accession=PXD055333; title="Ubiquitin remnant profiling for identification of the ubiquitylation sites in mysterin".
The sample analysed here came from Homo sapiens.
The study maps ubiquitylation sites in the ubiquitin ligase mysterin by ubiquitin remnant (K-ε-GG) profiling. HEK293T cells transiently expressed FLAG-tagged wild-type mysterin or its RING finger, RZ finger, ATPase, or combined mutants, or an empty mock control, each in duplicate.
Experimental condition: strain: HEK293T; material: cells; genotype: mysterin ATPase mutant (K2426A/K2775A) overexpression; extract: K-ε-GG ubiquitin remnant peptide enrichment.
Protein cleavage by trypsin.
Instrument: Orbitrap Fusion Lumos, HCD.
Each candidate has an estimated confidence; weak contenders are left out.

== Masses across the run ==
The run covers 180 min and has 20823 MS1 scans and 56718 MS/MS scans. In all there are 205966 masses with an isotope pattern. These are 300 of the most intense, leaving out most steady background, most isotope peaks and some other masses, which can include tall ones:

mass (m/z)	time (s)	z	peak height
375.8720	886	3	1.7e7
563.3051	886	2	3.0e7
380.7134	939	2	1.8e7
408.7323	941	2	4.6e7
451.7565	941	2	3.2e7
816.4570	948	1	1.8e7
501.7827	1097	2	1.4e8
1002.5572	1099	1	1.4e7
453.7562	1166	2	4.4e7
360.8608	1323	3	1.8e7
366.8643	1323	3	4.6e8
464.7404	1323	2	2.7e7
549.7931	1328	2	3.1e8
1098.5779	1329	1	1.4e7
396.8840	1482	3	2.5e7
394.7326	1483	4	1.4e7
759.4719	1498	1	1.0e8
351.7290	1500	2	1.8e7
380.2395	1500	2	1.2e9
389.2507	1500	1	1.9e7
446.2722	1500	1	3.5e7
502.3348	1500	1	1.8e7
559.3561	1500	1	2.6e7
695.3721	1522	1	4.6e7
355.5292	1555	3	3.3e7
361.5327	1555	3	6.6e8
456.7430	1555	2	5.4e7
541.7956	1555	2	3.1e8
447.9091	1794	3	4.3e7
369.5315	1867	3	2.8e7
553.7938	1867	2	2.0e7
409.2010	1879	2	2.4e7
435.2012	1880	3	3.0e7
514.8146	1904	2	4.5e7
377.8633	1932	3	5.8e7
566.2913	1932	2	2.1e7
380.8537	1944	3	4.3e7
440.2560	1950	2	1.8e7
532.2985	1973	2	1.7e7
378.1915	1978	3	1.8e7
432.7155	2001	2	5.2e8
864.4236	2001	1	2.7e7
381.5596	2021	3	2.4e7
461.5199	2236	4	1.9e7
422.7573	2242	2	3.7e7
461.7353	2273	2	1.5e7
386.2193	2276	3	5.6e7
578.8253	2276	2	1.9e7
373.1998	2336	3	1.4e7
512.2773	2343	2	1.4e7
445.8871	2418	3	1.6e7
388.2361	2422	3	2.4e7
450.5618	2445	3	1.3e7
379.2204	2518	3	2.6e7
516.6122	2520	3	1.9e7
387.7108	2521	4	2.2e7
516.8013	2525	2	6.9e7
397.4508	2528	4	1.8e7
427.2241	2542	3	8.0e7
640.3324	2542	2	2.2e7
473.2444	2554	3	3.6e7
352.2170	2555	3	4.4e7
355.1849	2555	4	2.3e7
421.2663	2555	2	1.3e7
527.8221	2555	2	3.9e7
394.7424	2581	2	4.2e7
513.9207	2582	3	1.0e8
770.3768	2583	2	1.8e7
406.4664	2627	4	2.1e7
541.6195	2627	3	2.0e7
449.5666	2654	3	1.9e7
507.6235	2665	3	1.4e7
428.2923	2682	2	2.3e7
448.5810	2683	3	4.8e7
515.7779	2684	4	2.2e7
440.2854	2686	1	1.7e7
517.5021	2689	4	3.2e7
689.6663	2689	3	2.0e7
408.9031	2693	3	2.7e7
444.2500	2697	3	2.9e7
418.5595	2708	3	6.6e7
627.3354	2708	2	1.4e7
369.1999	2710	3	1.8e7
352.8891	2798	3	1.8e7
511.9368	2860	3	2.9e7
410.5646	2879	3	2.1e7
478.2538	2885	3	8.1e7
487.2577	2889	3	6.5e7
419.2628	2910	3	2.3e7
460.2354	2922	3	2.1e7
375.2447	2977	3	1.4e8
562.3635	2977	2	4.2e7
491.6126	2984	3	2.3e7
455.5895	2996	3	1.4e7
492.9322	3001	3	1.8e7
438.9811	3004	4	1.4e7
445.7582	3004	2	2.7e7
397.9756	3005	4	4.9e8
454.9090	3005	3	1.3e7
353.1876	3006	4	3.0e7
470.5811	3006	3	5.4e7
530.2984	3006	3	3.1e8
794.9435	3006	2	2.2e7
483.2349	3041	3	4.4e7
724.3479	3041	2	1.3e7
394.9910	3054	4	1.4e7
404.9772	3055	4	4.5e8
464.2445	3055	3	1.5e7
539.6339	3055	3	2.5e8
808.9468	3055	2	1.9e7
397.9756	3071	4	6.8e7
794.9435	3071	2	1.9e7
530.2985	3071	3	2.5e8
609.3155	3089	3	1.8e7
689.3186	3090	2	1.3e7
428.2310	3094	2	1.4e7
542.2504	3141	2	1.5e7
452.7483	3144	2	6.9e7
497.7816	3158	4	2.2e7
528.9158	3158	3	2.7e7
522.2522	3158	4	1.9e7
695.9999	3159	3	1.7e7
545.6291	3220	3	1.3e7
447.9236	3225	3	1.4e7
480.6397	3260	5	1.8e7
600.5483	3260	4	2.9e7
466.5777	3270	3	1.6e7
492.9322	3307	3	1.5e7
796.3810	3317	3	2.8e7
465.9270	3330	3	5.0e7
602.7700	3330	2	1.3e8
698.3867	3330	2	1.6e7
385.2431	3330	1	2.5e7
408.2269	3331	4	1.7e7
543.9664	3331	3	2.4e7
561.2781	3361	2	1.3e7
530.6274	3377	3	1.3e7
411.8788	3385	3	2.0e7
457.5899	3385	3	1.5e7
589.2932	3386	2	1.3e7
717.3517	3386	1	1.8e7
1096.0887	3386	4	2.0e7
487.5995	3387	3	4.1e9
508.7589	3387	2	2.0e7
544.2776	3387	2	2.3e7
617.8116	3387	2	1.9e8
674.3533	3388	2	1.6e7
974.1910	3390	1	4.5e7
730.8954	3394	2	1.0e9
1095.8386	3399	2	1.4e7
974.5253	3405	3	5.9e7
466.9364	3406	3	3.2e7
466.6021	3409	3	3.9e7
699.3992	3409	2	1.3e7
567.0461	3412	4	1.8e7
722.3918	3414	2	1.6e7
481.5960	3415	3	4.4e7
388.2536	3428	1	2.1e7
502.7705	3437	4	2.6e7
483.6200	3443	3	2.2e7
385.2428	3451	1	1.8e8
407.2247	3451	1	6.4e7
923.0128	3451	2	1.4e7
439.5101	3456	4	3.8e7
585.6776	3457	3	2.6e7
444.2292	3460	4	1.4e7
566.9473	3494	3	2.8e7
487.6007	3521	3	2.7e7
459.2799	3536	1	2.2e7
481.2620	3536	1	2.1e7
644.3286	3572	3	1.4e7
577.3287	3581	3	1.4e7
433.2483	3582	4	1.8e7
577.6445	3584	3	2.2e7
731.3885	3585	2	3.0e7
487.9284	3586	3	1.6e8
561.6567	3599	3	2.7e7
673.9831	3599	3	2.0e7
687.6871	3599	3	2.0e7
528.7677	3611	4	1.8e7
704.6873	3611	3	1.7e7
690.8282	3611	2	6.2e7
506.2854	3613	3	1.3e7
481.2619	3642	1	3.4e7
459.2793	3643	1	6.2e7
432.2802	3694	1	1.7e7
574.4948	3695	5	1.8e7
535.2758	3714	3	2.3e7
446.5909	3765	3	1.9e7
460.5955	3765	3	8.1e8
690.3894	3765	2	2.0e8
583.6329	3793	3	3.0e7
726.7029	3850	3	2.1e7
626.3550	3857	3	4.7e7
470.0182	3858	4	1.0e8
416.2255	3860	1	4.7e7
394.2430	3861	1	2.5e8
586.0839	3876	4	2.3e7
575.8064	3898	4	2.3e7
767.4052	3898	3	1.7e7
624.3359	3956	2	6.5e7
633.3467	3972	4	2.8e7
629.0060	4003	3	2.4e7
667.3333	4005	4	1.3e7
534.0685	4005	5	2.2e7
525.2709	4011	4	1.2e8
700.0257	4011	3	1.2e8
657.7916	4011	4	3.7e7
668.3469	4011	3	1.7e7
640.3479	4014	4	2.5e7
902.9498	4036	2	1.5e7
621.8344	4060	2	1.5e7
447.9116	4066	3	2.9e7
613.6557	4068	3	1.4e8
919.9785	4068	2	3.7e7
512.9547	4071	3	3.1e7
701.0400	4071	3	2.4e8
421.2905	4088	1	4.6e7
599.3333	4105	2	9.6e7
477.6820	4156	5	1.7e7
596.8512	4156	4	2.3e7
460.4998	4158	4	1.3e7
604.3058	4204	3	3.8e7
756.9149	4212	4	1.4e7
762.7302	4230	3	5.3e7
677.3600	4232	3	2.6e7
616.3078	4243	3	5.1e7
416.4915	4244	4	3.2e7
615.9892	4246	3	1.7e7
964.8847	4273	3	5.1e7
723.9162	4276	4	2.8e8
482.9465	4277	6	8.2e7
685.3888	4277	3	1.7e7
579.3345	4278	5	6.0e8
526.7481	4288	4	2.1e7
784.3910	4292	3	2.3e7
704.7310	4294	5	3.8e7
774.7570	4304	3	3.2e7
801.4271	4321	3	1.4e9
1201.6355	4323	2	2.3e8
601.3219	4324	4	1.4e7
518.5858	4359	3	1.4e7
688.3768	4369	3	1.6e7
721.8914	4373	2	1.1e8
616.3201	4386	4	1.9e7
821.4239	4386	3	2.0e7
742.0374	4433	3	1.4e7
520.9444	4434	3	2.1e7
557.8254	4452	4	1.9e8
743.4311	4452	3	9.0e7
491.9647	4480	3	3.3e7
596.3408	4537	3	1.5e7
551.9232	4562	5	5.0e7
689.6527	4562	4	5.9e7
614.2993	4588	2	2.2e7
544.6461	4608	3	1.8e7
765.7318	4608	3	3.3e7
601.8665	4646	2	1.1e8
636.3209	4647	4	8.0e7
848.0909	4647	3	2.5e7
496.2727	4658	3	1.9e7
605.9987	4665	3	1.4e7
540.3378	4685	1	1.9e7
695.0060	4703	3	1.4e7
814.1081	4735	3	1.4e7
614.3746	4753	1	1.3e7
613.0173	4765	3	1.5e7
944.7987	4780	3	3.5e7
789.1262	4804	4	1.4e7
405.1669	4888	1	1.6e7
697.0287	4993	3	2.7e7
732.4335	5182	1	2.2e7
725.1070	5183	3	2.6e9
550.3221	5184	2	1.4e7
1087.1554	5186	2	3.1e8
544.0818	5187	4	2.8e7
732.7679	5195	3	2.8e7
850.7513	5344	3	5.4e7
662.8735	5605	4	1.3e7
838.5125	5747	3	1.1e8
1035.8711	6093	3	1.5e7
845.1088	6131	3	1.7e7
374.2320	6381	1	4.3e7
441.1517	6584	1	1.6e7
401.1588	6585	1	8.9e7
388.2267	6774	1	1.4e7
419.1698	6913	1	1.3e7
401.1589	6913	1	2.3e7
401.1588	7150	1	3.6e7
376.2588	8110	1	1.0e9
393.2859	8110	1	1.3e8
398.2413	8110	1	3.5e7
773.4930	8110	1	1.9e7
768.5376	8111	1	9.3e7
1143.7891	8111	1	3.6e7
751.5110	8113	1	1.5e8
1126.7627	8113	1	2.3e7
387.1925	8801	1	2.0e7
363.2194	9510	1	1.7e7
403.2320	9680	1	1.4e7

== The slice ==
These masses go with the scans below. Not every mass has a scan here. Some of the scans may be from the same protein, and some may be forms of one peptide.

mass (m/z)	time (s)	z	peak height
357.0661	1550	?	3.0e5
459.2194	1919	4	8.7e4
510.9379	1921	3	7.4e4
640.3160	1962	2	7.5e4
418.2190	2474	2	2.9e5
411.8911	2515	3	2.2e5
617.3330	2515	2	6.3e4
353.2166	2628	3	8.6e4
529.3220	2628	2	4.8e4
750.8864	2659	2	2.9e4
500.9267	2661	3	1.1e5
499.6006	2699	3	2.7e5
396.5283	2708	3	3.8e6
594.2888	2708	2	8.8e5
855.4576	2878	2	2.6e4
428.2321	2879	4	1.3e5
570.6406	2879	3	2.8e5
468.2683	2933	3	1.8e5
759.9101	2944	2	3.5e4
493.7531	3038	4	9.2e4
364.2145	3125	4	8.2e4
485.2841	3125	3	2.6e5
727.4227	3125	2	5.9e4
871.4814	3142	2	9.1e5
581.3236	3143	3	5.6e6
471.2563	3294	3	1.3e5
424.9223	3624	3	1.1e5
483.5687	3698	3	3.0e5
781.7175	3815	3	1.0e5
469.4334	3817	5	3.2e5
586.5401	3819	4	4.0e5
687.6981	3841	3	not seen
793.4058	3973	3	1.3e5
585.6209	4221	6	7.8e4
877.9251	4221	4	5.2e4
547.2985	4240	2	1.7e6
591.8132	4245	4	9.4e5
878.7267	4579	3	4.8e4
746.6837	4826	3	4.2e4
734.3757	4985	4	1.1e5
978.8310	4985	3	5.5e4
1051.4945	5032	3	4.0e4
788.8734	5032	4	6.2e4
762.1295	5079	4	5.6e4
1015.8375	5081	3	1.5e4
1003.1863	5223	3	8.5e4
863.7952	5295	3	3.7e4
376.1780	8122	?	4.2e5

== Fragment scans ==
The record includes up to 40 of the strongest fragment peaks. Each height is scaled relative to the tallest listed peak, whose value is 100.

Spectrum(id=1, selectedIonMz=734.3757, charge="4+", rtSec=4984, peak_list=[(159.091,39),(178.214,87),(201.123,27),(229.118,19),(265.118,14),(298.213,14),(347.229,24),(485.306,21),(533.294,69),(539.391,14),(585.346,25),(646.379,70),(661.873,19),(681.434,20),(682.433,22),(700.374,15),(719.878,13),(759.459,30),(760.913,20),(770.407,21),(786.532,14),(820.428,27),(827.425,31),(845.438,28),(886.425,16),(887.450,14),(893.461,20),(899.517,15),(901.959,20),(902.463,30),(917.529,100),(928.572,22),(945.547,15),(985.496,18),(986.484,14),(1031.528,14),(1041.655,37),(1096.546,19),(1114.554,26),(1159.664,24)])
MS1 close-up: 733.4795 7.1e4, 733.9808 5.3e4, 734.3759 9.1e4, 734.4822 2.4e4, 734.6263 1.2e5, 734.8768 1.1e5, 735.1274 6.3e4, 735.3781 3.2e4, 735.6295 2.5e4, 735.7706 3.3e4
Fragment assignments: y3 +SLK (347.229); y5 +GE (533.294); y6 +L (646.379); y7 +L (759.459); y9 +GT (917.529); y10 +K[GG] (1159.664); y11 2+ +Y (661.873); y14 2+ +TTD (820.428); y15 2+ +Y (901.959); b2 +EV (229.118); b7 (845.438); b8 +W (1031.528); y9-H2O (899.517); y13-H2O 2+ (760.913); y15-NH3 2+ (893.461); b7-H2O (827.425); b9-H2O (1114.554); a2 (201.123); int(TY) (265.118); immonium W (159.091); y15 2+ iso1 (902.463)
Proposed sequence: EVIKPYDWTYTTDYK[GG]GTLLGESLK
Certainty: 99%
Protein: TIP41-like protein (TIPRL, O75663)

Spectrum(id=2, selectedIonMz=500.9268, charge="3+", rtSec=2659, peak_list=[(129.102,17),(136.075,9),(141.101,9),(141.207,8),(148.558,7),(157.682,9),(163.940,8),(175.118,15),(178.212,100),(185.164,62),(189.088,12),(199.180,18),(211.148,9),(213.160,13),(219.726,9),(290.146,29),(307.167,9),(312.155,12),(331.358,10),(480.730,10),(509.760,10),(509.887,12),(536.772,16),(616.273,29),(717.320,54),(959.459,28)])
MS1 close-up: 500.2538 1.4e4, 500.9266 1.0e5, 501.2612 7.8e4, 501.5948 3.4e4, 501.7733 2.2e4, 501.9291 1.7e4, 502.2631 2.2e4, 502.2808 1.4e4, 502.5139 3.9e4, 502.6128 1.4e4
Fragment assignments: y1 +R (175.118); y2 +D (290.146); y5 +NPD (616.273); y6 +T (717.320); y7 +K[GG] (959.459); y8 2+ +I (536.772); b2 +VI (213.160); a2 (185.164)
Proposed sequence: VIDTIK[GG]TNPDDR
Certainty: 99%
Protein: Thymidylate synthase (TYMS, P04818)

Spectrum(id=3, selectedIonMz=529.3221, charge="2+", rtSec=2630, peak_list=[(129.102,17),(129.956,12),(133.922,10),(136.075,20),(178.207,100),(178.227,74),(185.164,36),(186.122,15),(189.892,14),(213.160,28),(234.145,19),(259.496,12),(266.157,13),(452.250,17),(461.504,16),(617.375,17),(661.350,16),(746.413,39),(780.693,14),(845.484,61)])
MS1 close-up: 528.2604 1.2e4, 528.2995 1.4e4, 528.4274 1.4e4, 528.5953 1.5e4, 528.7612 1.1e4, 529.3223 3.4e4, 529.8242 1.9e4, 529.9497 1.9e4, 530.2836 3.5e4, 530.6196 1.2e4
Fragment assignments: y4 (617.375); y5 +E (746.413); y6 +V (845.484); b2 +VL (213.160); a2 (185.164)
Proposed sequence: VLVESK[GG]LR
Certainty: 85%
Other contenders: anything else 15%
Protein: SAC3 domain-containing protein 1 (SAC3D1, A6NKF1)

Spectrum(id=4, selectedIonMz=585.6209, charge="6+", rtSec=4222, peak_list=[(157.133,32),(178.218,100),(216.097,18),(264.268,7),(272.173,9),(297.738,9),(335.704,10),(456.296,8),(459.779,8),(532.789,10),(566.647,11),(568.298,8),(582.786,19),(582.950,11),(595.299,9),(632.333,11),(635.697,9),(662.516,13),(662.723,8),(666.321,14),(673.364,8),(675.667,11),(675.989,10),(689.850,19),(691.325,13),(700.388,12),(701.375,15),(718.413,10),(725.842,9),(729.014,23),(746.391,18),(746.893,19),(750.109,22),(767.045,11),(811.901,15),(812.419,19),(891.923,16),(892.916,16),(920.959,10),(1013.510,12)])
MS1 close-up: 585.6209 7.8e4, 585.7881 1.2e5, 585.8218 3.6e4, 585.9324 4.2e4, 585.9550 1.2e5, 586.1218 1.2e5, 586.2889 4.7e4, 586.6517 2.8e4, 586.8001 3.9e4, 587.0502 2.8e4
Fragment assignments: y5 2+ (335.704); y8 2+ +HQE (532.789); y9 2+ +A (568.298); y10 2+ +Q (632.333); y11 2+ +D (689.850); y12 2+ +I (746.391); y13 2+ +M (811.901); y14 2+ +C[Carbamidomethyl] (891.923); y15 3+ +K[GG] (675.667); y16 3+ +C[Carbamidomethyl] (729.014); a2 (157.133); p-NH3 6+ (582.786); p-NH3 6+ iso1 (582.950); y12 2+ iso1 (746.893)
Proposed sequence: ALTNLPHTDFTLC[Carbamidomethyl]K[GG]C[Carbamidomethyl]MIDQAHQEERPIR
Certainty: 90%
Protein: Eukaryotic translation initiation factor 3 subunit K (EIF3K, Q9UBQ5)

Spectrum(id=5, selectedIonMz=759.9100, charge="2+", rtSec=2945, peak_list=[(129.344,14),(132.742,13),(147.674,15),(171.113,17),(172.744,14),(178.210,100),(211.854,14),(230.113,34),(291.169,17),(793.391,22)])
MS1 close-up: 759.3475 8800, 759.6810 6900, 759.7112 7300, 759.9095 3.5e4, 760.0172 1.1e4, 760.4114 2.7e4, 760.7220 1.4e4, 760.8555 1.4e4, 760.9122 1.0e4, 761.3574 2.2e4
Fragment assignments: y3 +SGK (291.169); b2 +TQ (230.113)
Proposed sequence: TQVSLK[GG]DQITSGK
Certainty: 55%
Other contenders: anything else 45%
Protein: Serine/threonine-protein kinase Chk2 (CHEK2, O96017), if the peptide is right

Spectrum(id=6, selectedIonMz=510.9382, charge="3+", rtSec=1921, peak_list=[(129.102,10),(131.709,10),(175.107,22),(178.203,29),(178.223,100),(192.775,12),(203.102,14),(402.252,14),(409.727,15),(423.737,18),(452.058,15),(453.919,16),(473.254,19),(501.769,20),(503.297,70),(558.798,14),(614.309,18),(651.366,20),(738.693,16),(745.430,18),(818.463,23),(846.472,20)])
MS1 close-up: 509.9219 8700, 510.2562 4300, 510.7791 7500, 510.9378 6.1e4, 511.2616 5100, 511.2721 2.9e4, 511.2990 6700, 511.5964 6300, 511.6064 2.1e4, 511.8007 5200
Fragment assignments: y3 +LNR (402.252); y4 +T (503.297); y5 +K[GG] (745.430); y6 +T (846.472); y6 2+ (423.737)
Proposed sequence: K[GG]GANEATK[GG]TLNR
Certainty: 30%
Other contenders: anything else 70%
Protein: NHP2-like protein 1 (SNU13, P55769), if the peptide is right

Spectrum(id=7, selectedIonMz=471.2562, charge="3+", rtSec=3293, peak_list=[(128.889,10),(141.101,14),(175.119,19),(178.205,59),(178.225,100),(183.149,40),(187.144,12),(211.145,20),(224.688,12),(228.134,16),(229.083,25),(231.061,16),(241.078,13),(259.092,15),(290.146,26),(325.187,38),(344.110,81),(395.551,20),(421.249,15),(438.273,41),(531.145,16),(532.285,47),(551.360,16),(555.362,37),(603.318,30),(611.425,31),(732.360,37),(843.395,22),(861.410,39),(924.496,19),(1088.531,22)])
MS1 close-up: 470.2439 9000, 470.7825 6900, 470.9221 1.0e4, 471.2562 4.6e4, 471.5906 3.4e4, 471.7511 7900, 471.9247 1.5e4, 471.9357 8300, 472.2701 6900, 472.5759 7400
Fragment assignments: y1 +R (175.119); y2 +D (290.146); y3 +K[GG] (532.285); y4 +A (603.318); y5 +E (732.360); y6 +E (861.410); y8 +NI (1088.531); b2 +LP (211.145); b4 +LN (438.273); b5 +I (551.360); y6-H2O (843.395); b4-NH3 (421.249); a2 (183.149); int(LN) (228.134); int(EE) (259.092); int(PLN) (325.187)
Proposed sequence: LPLNIEEAK[GG]DR
Certainty: 99%
Protein: Apoptotic protease-activating factor 1 (APAF1, O14727)

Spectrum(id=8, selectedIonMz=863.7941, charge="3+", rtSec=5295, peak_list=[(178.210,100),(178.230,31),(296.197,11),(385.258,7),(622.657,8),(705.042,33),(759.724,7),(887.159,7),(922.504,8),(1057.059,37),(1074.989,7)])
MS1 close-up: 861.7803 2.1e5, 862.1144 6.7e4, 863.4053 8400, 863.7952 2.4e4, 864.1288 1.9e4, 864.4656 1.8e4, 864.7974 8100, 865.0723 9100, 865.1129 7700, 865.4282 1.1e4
Fragment assignments: y3 +PLR (385.258); y15 2+ (922.504); y18 2+ +PGD (1057.059); b3-H2O (296.197)
Proposed sequence: LSLYPGDTIK[GG]ASMLDITRDPLR
Certainty: 60%
Other contenders: anything else 40%
Protein: Tyrosine-protein phosphatase non-receptor type 13 (PTPN13, Q12923), if the peptide is right

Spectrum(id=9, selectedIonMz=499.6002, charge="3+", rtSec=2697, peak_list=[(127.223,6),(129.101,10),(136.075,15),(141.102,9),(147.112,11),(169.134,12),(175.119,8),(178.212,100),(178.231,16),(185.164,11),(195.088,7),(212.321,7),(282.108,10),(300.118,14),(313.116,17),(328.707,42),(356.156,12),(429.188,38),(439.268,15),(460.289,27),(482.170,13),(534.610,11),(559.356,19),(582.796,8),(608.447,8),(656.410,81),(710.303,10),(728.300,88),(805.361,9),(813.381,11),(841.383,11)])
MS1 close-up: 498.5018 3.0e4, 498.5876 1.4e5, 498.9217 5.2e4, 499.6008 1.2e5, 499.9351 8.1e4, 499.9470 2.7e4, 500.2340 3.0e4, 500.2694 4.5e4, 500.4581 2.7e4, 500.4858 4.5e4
Fragment assignments: y1 +K (147.112); y3 +K[GG]A (460.289); y4 +V (559.356); y5 +P (656.410); y5 2+ (328.707); b2 +HG (195.088); b4 +YA (429.188); b7 +PSD (728.300); b8 +L (841.383); y1-H2O (129.101); int(PSD-H2O) (282.108); int(PSD) (300.118); int(PVK[GG]) (439.268); immonium Y (136.075)
Proposed sequence: HGYAPSDLPVK[GG]AK
Certainty: 95%
Protein: General transcription factor 3C polypeptide 5 (GTF3C5, Q9Y5Q8)

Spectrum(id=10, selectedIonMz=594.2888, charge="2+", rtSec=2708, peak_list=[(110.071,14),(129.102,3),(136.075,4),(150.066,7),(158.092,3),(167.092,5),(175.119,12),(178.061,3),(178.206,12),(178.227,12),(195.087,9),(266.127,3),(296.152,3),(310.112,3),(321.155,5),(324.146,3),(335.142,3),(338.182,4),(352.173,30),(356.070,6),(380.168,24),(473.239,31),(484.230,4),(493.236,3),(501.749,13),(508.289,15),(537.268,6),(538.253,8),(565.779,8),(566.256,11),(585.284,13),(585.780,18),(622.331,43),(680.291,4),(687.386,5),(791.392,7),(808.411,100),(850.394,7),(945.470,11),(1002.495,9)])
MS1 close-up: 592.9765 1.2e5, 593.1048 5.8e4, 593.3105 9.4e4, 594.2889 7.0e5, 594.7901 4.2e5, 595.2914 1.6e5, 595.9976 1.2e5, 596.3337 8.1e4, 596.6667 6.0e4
Fragment assignments: y1 +R (175.119); y2 +Y (338.182); y4 +GL (508.289); y5 +N (622.331); y6 +W (808.411); y7 +H (945.470); y7 2+ (473.239); y8 +G (1002.495); y8 2+ (501.749); y9 2+ +A (537.268); y10 2+ +G (565.779); b5 (380.168); b7 +WN (680.291); b9 +GL (850.394); y2-NH3 (321.155); y6-NH3 (791.392); y8-NH3 2+ (493.236); a3 (158.092); a5 (352.173); p-H2O 2+ (585.284); p-NH3 2+ (585.780); int(GH-CO) (167.092); int(GH) (195.087); int(AGH) (266.127); int(HW-CO) (296.152); int(HW) (324.146); immonium H (110.071); immonium Y (136.075)
Proposed sequence: GGAGHWNGLYR
Certainty: 99%
Protein: Inositol 1,4,5-trisphosphate-gated calcium channel ITPR3 (ITPR3, Q14573)

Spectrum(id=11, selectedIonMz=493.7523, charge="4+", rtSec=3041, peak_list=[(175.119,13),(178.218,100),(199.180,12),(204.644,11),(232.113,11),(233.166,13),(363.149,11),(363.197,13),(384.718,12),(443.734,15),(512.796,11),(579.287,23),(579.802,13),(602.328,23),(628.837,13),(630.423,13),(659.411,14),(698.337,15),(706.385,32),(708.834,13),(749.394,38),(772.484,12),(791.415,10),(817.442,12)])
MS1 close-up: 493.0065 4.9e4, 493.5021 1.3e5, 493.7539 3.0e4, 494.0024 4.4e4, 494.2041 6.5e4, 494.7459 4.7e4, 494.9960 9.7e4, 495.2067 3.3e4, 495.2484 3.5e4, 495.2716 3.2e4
Fragment assignments: y1 +R (175.119); y5 (602.328); y6 +F (749.394); y7 2+ +H (443.734); y10 2+ +SSP (579.287); y12 2+ +C[Carbamidomethyl]V (708.834); b5-NH3 (698.337)
Proposed sequence: QLAK[GG]C[Carbamidomethyl]VSSPHFQVAER at M+1
Certainty: 80%
Other contenders: QIAK[GG]C[Carbamidomethyl]VSSPHFQVAER at M+1 5%
Protein: Serine/threonine-protein phosphatase 2A 56 kDa regulatory subunit delta isoform (PPP2R5D, Q14738) (or a close relative)

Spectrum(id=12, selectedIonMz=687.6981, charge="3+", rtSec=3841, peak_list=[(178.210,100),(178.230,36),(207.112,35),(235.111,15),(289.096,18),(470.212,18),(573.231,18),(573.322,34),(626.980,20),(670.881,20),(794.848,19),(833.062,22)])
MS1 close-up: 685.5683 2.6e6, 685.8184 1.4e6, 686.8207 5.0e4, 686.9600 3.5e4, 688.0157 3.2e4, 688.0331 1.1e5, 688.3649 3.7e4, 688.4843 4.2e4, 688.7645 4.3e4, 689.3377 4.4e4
Fragment assignments: y5 (573.322); y11 2+ (670.881); b2 +AY (235.111); a2 (207.112)
Proposed sequence: AYQC[Carbamidomethyl]VVLLQGK[GG]NPDITK
Certainty: 55%
Other contenders: anything else 45%
Protein: Arginine--tRNA ligase, cytoplasmic (RARS1, P54136), if the peptide is right

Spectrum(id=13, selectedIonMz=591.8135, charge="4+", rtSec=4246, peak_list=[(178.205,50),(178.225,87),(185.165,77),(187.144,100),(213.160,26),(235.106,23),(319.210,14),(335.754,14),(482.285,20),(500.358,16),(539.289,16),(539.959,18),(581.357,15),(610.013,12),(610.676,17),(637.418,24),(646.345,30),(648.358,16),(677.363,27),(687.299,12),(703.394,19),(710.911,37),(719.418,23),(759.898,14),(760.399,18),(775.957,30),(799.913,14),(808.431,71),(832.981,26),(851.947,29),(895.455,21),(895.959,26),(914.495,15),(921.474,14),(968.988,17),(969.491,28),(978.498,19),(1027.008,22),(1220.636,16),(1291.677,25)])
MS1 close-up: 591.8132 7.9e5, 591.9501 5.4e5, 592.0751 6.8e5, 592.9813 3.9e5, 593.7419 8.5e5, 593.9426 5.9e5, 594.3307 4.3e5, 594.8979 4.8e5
Fragment assignments: y4 (482.285); y5 +V (581.357); y8 +EMH (978.498); y9 +K[GG] (1220.636); y10 +A (1291.677); y10 2+ (646.345); y12 2+ +NI (759.898); y13 2+ +P (808.431); y13 3+ (539.289); y14 2+ +S (851.947); y15 2+ +S (895.455); y16 2+ +F (968.988); b2 +VI (213.160); y13-NH3 2+ (799.913); a2 (185.165); y12 2+ iso1 (760.399); y15 2+ iso1 (895.959); y16 2+ iso1 (969.491)
Proposed sequence: VIVDFSSPNIAK[GG]EMHVGHLR at M+1
Certainty: 99%
Protein: Arginine--tRNA ligase, cytoplasmic (RARS1, P54136)

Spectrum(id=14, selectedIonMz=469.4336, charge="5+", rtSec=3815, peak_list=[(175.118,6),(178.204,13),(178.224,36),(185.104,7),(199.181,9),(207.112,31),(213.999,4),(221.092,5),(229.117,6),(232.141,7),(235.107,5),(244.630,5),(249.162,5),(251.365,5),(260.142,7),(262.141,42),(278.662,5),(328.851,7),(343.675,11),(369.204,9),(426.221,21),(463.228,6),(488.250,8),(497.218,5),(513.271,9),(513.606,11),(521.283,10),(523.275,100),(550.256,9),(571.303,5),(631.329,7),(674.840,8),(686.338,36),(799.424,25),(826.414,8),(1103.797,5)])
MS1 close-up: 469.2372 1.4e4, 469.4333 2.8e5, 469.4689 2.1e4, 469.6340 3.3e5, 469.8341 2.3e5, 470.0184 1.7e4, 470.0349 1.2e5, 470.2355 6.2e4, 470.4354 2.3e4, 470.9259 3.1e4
Fragment assignments: y1 +R (175.118); y2 +G (232.141); y3 +H (369.204); y3 2+ (185.104); y4 +G (426.221); y5 +P (523.275); y5 2+ (262.141); y6 +Y (686.338); y6 2+ (343.675); y7 +I (799.424); y8 2+ +K[GG] (521.283); y10 2+ +GY (631.329); y11 2+ +S (674.840); b2 +MK (260.142); b4 +VE (488.250); b4 2+ (244.630); int(SF-CO) (207.112); int(GY) (221.092); int(VE) (229.117); int(SF) (235.107); int(GYK[GG]) (463.228)
Proposed sequence: MKVELC[Carbamidomethyl]SFSGYK[GG]IYPGHGR
Certainty: 99%
Protein: Large ribosomal subunit protein eL24 (RPL24, P83731)

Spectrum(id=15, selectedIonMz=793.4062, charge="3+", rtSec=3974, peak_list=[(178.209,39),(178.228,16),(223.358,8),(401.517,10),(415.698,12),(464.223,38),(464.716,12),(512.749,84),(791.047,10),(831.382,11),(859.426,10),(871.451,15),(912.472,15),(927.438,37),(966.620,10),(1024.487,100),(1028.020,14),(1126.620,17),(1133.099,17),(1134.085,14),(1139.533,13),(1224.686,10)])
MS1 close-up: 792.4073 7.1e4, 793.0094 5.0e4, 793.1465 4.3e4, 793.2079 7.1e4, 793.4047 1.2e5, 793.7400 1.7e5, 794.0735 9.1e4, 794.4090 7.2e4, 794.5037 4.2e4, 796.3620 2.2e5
Fragment assignments: y8 2+ (415.698); y9 +P (927.438); y9 2+ (464.223); y10 +P (1024.487); y10 2+ (512.749); y11 +D (1139.533); b7 (912.472); b9 +IT (1126.620); b15-H2O 2+ (871.451)
Proposed sequence: IQK[GG]ELADITLDPPPNC[Carbamidomethyl]SAGPK
Certainty: 90%
Protein: Ubiquitin-conjugating enzyme E2 E1 (UBE2E1, P51965)

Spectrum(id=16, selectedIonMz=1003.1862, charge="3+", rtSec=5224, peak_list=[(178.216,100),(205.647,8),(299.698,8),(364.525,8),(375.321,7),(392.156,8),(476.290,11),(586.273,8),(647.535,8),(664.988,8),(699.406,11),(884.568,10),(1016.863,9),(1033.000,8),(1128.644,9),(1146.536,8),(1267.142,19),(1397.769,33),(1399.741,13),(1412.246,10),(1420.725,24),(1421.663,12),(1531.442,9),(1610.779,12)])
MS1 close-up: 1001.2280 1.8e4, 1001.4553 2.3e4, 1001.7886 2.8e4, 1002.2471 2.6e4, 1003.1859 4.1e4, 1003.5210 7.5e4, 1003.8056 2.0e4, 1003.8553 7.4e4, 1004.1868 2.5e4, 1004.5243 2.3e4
Fragment assignments: y6 (884.568); y8 +ED (1128.644); y11 +PTA (1397.769); b5 (476.290); b15 (1610.779)
Proposed sequence: APPPLPPVYSMETETPTAEDIQLLK[GG]R
Certainty: 60%
Other contenders: anything else 40%
Protein: Serine/threonine-protein phosphatase 2A 56 kDa regulatory subunit delta isoform (PPP2R5D, Q14738), if the peptide is right

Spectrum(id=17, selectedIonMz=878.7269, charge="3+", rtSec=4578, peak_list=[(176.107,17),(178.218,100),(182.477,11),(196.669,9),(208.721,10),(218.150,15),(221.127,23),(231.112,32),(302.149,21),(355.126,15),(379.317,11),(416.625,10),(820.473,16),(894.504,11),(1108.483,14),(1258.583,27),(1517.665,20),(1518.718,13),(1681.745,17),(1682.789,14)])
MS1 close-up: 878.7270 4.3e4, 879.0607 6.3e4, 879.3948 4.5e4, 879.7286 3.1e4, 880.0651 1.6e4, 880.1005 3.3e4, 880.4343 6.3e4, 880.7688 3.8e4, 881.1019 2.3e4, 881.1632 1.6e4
Fragment assignments: y2 +AK (218.150); y6 (820.473); y9 +DC[Carbamidomethyl]Y (1258.583); y11 +C[Carbamidomethyl]V (1517.665); y16 2+ (1108.483); b2-H2O (231.112); b3-H2O (302.149); a2 (221.127)
Proposed sequence: FTAVEDQYYC[Carbamidomethyl]VDC[Carbamidomethyl]YK[GG]NFVAK
Certainty: 90%
Protein: Four and a half LIM domains protein 1 (FHL1, Q13642)

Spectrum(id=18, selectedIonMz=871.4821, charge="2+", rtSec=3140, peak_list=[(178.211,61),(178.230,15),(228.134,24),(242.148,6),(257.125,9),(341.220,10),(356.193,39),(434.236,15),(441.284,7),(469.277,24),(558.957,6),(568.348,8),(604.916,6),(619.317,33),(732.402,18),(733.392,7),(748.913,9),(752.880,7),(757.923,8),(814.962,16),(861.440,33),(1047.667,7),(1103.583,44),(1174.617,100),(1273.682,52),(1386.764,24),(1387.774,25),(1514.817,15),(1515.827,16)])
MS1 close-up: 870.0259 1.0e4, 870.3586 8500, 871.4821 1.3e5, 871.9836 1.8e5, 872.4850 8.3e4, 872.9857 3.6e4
Fragment assignments: y4 (434.236); y6 +GQ (619.317); y7 +L (732.402); y8 +E (861.440); y9 +K[GG] (1103.583); y10 +A (1174.617); y11 +V (1273.682); y12 +L (1386.764); y13 +Q (1514.817); y13 2+ (757.923); b2 +VQ (228.134); b3 +Q (356.193); b4 +L (469.277); b5 +V (568.348); y13-H2O 2+ (748.913); a4 (441.284); int(QL) (242.148); int(QQ) (257.125); int(QLV) (341.220); y12 iso1 (1387.774); y13 iso1 (1515.827)
Proposed sequence: VQQLVAK[GG]ELGQTGTR
Certainty: 99%
Protein: Lipid droplet-regulating VLDL assembly factor AUP1 (AUP1, Q9Y679)

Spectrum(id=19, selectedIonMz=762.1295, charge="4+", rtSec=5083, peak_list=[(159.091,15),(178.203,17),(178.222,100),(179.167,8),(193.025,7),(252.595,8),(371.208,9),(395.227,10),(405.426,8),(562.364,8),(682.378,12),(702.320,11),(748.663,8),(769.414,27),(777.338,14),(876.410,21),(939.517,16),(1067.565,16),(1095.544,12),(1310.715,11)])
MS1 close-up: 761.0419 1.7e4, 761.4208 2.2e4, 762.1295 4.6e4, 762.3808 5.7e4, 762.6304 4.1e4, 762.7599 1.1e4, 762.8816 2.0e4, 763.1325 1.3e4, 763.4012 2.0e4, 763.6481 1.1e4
Fragment assignments: y3 +FTK (395.227); y6 +SSI (682.378); y7 +S (769.414); y9 +GL (939.517); y10 +Q (1067.565); b6 (777.338); b7 +V (876.410); immonium W (159.091)
Proposed sequence: FKNEEEVFAWNNEVK[GG]QGLSSSIFTK
Certainty: 90%
Protein: Alpha-aminoadipic semialdehyde dehydrogenase (ALDH7A1, P49419)

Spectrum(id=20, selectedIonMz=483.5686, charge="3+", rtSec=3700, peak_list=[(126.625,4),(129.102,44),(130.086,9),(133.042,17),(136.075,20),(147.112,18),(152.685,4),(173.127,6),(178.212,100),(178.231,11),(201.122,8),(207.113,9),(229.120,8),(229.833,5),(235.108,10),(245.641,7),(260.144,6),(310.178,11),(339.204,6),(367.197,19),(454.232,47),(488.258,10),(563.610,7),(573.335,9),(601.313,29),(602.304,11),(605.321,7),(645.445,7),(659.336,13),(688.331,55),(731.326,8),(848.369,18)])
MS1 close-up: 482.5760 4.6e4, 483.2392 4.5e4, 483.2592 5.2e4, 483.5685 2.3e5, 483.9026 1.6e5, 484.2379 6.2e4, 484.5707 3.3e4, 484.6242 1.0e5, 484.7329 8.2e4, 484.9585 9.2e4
Fragment assignments: y1 +K (147.112); y2 +Y (310.178); y3 +G (367.197); y4 +S (454.232); y6 +SF (688.331); y7 +C[Carbamidomethyl] (848.369); y11 2+ (659.336); b2 +MK (260.144); b4 +VE (488.258); y1-H2O (129.102); y1-NH3 (130.086); int(SF-CO) (207.113); int(VE) (229.120); int(SF) (235.108); immonium C(cam) (133.042); immonium Y (136.075)
Proposed sequence: MKVELC[Carbamidomethyl]SFSGYK
Certainty: 99%
Protein: Large ribosomal subunit protein eL24 (RPL24, P83731)

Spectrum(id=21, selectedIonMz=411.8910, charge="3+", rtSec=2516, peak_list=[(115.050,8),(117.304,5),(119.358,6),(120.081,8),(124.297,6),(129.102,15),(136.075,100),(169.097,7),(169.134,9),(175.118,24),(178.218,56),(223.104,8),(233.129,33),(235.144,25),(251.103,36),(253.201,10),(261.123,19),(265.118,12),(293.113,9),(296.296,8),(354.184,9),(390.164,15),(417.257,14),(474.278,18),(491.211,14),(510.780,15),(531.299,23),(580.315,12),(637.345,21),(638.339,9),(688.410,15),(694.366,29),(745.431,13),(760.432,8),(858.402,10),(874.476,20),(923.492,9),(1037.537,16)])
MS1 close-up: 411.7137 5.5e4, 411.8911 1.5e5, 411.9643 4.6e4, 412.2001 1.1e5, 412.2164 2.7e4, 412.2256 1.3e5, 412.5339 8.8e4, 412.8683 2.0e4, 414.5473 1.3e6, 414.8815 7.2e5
Fragment assignments: y1 +R (175.118); y2 +K[GG] (417.257); y3 +N (531.299); y5 +TL (745.431); y6 +E (874.476); y7 +Y (1037.537); a2 (169.134); int(PYE) (390.164); int(PYET) (491.211); immonium Y (136.075)
Proposed sequence: VPYETLNK[GG]R
Certainty: 99%
Protein: E3 ubiquitin-protein transferase MAEA (MAEA, Q7L5Y9)

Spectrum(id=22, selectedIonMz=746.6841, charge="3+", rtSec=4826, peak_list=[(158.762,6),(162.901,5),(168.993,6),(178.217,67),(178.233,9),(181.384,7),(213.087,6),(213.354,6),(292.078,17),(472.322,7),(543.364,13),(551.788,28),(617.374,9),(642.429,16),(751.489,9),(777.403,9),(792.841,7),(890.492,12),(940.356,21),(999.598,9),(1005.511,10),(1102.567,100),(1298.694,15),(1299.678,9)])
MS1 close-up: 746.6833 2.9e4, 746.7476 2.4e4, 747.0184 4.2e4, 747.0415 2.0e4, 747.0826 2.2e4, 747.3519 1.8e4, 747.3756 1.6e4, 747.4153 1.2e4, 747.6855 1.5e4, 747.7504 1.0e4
Fragment assignments: y4 (617.374); y5 +C[Carbamidomethyl] (777.403); y6 +L (890.492); y7 +D (1005.511); y8 +P (1102.567); y8 2+ (551.788); y10 +PV (1298.694); b2 +MC[Carbamidomethyl] (292.078); b8 (940.356); int(PD) (213.087)
Proposed sequence: MC[Carbamidomethyl]ISGFDEPVPDLC[Carbamidomethyl]SLK[GG]R
Certainty: 90%
Protein: tRNA-splicing endonuclease subunit Sen54 (TSEN54, Q7Z6J9)

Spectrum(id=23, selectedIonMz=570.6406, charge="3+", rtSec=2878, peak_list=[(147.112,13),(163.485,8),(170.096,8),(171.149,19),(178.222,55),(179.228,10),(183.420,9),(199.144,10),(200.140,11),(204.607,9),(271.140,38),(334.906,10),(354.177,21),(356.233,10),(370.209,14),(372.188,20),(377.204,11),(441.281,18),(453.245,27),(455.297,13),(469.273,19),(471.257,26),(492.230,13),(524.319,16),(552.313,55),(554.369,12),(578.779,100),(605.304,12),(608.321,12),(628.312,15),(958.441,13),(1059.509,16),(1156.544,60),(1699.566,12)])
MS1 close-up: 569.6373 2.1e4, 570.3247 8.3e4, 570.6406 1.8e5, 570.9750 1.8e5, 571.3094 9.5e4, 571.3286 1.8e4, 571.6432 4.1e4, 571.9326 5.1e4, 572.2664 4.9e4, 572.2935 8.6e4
Fragment assignments: y1 +K (147.112); y3 +TE (377.204); y4 +D (492.230); y5 +I (605.304); y8 +TDH (958.441); y9 +T (1059.509); y10 +P (1156.544); y10 2+ (578.779); y11 2+ +V (628.312); b2 +LK[GG] (356.233); b3 +V (455.297); b4 +V (554.369); int(VV-CO) (171.149); int(VV) (199.144); int(K[GG]VV) (441.281)
Proposed sequence: LK[GG]VVPTTDHIDTEK
Certainty: 99%
Protein: TIP41-like protein (TIPRL, O75663)

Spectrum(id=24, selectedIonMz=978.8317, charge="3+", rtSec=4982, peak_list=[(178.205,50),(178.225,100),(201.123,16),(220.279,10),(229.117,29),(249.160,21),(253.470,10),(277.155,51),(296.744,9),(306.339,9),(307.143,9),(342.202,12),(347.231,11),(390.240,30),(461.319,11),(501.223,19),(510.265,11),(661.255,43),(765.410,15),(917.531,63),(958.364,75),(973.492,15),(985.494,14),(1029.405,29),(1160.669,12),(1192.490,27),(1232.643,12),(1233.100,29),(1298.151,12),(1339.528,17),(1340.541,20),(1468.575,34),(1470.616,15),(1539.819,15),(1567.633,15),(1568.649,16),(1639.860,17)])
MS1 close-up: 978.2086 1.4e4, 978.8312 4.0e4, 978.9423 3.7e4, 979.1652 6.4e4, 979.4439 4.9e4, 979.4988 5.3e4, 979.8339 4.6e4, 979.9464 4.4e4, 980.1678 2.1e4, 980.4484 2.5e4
Same neutral mass as scan 1, in a different charge state and at about the same time. Shared peaks include scan 1's b2, y3 and y9.
Fragment assignments: y3 +SLK (347.231); y9 (917.531); y14 (1639.860); y20 2+ (1233.100); b2 +EV (229.117); b3 +I (342.202); a2 (201.123)
Proposed sequence: EVIKPYDWTYTTDYK[GG]GTLLGESLK
Certainty: 85%
Other contenders: anything else 15%
Protein: TIP41-like protein (TIPRL, O75663)

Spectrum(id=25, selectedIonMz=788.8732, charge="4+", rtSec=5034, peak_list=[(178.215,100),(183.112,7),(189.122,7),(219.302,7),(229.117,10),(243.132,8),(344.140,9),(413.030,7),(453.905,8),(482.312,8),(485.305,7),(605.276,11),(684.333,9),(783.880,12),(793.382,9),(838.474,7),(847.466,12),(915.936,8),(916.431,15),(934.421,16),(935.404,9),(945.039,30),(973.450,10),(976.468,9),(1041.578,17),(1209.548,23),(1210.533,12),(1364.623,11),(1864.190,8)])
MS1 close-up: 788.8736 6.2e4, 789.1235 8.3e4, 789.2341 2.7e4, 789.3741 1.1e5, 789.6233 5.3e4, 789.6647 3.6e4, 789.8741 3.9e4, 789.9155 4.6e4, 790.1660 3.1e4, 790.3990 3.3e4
Fragment assignments: y2 +AV (189.122); y11 2+ (684.333); y15 2+ (915.936); b2 +ID (229.117); b3 +D (344.140); b8 (934.421); b10 +FQ (1209.548); b10 2+ (605.276); y15 2+ iso1 (916.431)
Proposed sequence: IDDFKAEDFQIEGYNPHPTIK[GG]MEMAV
Certainty: 90%
Protein: Thymidylate synthase (TYMS, P04818)

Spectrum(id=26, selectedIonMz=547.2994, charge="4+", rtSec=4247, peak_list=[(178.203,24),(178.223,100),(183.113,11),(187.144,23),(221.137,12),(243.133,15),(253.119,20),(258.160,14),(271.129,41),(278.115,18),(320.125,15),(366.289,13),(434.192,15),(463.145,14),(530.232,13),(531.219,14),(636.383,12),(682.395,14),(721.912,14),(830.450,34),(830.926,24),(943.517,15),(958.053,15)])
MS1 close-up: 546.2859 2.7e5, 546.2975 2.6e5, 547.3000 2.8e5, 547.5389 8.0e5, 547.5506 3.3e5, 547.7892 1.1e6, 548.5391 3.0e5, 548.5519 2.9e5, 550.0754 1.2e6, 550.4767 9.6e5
Fragment assignments: nothing assigned
Proposed sequence: no peptide assigned

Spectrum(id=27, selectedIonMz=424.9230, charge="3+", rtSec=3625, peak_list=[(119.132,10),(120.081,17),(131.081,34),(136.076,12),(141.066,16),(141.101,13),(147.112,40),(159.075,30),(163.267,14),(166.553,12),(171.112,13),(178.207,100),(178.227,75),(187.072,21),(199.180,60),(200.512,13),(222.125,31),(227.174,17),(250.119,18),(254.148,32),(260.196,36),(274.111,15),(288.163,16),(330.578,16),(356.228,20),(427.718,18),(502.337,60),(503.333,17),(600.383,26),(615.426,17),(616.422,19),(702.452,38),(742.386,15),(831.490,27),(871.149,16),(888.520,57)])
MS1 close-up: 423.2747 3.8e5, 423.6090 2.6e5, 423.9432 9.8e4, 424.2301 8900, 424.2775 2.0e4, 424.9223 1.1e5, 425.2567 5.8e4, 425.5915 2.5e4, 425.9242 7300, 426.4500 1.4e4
Fragment assignments: y1 +K (147.112); y2 +L (260.196); y3 +K[GG] (502.337); y4 +L (615.426); y5 +S (702.452); y6 +E (831.490); y7 +G (888.520); b2 +GT (159.075); b2-H2O (141.066); b3-H2O (254.148); a2 (131.081)
Proposed sequence: GTLLGESLK[GG]LK
Certainty: 99%
Protein: TIP41-like protein (TIPRL, O75663)

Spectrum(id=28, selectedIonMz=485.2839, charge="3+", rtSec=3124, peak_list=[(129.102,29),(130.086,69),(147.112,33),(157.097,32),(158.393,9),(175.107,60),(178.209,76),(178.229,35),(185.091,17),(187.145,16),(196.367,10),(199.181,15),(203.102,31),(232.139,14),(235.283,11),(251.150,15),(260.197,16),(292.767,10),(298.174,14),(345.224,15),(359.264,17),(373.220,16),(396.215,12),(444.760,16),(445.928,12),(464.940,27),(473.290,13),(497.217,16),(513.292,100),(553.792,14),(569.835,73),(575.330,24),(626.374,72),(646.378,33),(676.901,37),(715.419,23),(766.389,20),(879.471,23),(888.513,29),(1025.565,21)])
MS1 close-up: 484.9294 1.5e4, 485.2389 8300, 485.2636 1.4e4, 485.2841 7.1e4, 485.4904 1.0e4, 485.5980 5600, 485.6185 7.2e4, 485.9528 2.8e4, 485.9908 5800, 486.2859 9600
Fragment assignments: y1 +K (147.112); y2 +L (260.197); y3 +V (359.264); y5 +SE (575.330); y6 +A (646.378); y7 +K[GG] (888.513); y7 2+ (444.760); y8 +H (1025.565); y8 2+ (513.292); y9 2+ +I (569.835); y10 2+ +L (626.374); y11 2+ +T (676.901); b2 +TT (203.102); y1-H2O (129.102); y1-NH3 (130.086); b2-H2O (185.091); b3-H2O (298.174); a2 (175.107); int(IH) (251.150)
Proposed sequence: TTLIHK[GG]ASEVLK
Certainty: 99%
Protein: Cancer-related nucleoside-triphosphatase (NTPCR, Q9BSD7)

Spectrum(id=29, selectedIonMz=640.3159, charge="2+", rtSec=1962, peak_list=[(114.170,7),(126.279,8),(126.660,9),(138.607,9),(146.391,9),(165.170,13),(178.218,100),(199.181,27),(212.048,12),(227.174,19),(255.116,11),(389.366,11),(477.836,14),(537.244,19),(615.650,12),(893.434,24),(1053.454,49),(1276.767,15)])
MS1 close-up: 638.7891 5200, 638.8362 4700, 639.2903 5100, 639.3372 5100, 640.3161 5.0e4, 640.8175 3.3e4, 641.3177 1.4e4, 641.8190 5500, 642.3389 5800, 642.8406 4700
Fragment assignments: y4 (537.244); y6 +NK[GG] (893.434); y7 +C[Carbamidomethyl] (1053.454); b2 +IL (227.174); a2 (199.181)
Proposed sequence: ILC[Carbamidomethyl]NK[GG]C[Carbamidomethyl]TTR
Certainty: 90%
Protein: Four and a half LIM domains protein 1 (FHL1, Q13642)

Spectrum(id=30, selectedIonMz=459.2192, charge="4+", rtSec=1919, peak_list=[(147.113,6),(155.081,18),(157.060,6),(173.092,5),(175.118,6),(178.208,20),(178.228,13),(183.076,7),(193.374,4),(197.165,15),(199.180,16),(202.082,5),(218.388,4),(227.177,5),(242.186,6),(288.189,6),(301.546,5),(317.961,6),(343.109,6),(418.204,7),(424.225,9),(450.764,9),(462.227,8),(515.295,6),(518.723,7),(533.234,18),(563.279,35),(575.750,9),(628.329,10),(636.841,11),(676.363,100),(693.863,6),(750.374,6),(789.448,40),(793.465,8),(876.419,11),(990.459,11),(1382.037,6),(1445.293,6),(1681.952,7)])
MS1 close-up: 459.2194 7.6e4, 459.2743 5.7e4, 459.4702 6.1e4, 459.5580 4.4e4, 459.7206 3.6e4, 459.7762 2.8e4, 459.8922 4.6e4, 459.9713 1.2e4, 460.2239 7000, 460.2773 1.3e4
Fragment assignments: y1 +K (147.113); y5 (793.465); y7 2+ +VH (515.295); y9 2+ +EN (636.841); y10 2+ +N (693.863); y9-NH3 2+ (628.329); b2-H2O (183.076); b3-H2O (343.109); a2 (173.092)
Proposed sequence: EAC[Carbamidomethyl]SNENVHK[GG]EFKK
Certainty: 50%
Other contenders: EAC[Carbamidomethyl]SNENVHKEFK[GG]K 40%
Protein: RNA-binding protein FXR2 (FXR2, P51116)

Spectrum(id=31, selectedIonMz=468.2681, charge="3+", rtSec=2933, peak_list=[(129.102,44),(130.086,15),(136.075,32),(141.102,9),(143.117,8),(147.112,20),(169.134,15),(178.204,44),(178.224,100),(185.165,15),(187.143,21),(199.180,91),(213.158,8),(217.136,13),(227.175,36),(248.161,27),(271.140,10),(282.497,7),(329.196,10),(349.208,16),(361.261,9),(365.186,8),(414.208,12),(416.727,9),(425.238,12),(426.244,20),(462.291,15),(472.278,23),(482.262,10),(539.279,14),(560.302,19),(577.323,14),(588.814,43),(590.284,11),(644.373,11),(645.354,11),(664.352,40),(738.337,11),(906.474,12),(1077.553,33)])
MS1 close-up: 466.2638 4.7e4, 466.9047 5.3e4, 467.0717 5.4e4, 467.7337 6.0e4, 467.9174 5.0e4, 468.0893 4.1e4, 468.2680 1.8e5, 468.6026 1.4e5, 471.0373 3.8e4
Fragment assignments: y1 +K (147.112); y2 +T (248.161); y3 +T (349.208); y4 +L (462.291); y5 +D (577.323); y6 +S (664.352); y9 +GNK[GG] (1077.553); y9 2+ (539.279); y10 2+ +V (588.814); y11 2+ +L (645.354); b2 +LL (227.175); y1-H2O (129.102); y1-NH3 (130.086); a2 (199.180); int(LV-CO) (185.165); int(LV) (213.158); int(VGN) (271.140); int(GNK[GG]) (414.208)
Proposed sequence: LLVGNK[GG]SDLTTK
Certainty: 99%
Protein: Ras-related protein Rab-1B (RAB1B, Q9H0U4) (or a close relative)

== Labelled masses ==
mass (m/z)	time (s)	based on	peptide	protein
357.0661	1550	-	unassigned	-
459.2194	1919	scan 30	EAC[Carbamidomethyl]SNENVHK[GG]EFKK (site uncertain)	FXR2
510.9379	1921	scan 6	K[GG]GANEATK[GG]TLNR (only a guess)	SNU13, if the peptide is right
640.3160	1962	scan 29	ILC[Carbamidomethyl]NK[GG]C[Carbamidomethyl]TTR	FHL1
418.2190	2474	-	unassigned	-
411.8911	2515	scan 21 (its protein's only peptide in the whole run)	VPYETLNK[GG]R	MAEA (rests on one peptide)
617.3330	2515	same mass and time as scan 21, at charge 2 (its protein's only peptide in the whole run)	VPYETLNK[GG]R	MAEA (rests on one peptide)
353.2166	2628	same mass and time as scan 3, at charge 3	VLVESK[GG]LR	SAC3D1
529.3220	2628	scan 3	VLVESK[GG]LR	SAC3D1
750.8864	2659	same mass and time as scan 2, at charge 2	VIDTIK[GG]TNPDDR	TYMS
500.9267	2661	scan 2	VIDTIK[GG]TNPDDR	TYMS
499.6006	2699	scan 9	HGYAPSDLPVK[GG]AK	GTF3C5
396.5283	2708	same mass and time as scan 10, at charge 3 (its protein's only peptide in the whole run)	GGAGHWNGLYR	ITPR3 (rests on one peptide)
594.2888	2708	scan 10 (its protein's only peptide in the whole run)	GGAGHWNGLYR	ITPR3 (rests on one peptide)
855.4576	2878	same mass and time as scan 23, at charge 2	LK[GG]VVPTTDHIDTEK	TIPRL
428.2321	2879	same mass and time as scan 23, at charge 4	LK[GG]VVPTTDHIDTEK	TIPRL
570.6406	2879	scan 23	LK[GG]VVPTTDHIDTEK	TIPRL
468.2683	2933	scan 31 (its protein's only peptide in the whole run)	LLVGNK[GG]SDLTTK	RAB1B (or a close relative) (rests on one peptide)
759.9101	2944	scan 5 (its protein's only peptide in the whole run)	TQVSLK[GG]DQITSGK (uncertain)	CHEK2, if the peptide is right (rests on one peptide)
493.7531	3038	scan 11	QLAK[GG]C[Carbamidomethyl]VSSPHFQVAER at M+1 (I or L uncertain)	PPP2R5D (or a close relative)
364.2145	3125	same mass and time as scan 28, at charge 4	TTLIHK[GG]ASEVLK	NTPCR
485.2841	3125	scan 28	TTLIHK[GG]ASEVLK	NTPCR
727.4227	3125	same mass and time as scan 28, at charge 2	TTLIHK[GG]ASEVLK	NTPCR
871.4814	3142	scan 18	VQQLVAK[GG]ELGQTGTR	AUP1
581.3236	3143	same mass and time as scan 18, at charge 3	VQQLVAK[GG]ELGQTGTR	AUP1
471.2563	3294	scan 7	LPLNIEEAK[GG]DR	APAF1
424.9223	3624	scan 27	GTLLGESLK[GG]LK	TIPRL
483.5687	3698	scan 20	MKVELC[Carbamidomethyl]SFSGYK	RPL24
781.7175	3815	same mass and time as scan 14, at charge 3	MKVELC[Carbamidomethyl]SFSGYK[GG]IYPGHGR	RPL24
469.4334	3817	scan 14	MKVELC[Carbamidomethyl]SFSGYK[GG]IYPGHGR	RPL24
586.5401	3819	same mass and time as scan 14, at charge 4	MKVELC[Carbamidomethyl]SFSGYK[GG]IYPGHGR	RPL24
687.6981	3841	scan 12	AYQC[Carbamidomethyl]VVLLQGK[GG]NPDITK (uncertain)	RARS1, if the peptide is right
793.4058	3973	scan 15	IQK[GG]ELADITLDPPPNC[Carbamidomethyl]SAGPK	UBE2E1
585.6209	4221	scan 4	ALTNLPHTDFTLC[Carbamidomethyl]K[GG]C[Carbamidomethyl]MIDQAHQEERPIR	EIF3K
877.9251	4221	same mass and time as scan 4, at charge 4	ALTNLPHTDFTLC[Carbamidomethyl]K[GG]C[Carbamidomethyl]MIDQAHQEERPIR	EIF3K
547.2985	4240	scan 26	unassigned	-
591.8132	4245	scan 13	VIVDFSSPNIAK[GG]EMHVGHLR at M+1	RARS1
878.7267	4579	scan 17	FTAVEDQYYC[Carbamidomethyl]VDC[Carbamidomethyl]YK[GG]NFVAK	FHL1
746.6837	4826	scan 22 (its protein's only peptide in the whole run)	MC[Carbamidomethyl]ISGFDEPVPDLC[Carbamidomethyl]SLK[GG]R	TSEN54 (rests on one peptide)
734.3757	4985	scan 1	EVIKPYDWTYTTDYK[GG]GTLLGESLK	TIPRL
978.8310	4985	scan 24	EVIKPYDWTYTTDYK[GG]GTLLGESLK	TIPRL
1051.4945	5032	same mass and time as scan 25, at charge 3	IDDFKAEDFQIEGYNPHPTIK[GG]MEMAV	TYMS
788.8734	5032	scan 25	IDDFKAEDFQIEGYNPHPTIK[GG]MEMAV	TYMS
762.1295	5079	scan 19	FKNEEEVFAWNNEVK[GG]QGLSSSIFTK	ALDH7A1
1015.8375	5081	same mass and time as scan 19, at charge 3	FKNEEEVFAWNNEVK[GG]QGLSSSIFTK	ALDH7A1
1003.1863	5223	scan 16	APPPLPPVYSMETETPTAEDIQLLK[GG]R (uncertain)	PPP2R5D, if the peptide is right
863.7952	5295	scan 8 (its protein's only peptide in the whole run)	LSLYPGDTIK[GG]ASMLDITRDPLR (uncertain)	PTPN13, if the peptide is right (rests on one peptide)
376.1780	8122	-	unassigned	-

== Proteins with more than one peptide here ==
- Scans 1, 23, 24 and 27: 3 peptides of TIP41-like protein (TIPRL, O75663). These scans cover residues 103-140 of its 272 residues.
- Scans 2 and 25: 2 peptides of Thymidylate synthase (TYMS, P04818). These scans cover residues 164-175 and 288-313 of its 313 residues.
- Scans 14 and 20: 2 peptides of Large ribosomal subunit protein eL24 (RPL24, P83731). These scans cover residues 1-19 of its 157 residues.
- Scans 17 and 29: 2 peptides of Four and a half LIM domains protein 1 (FHL1, Q13642). These scans cover residues 87-95 and 200-219 of its 323 residues.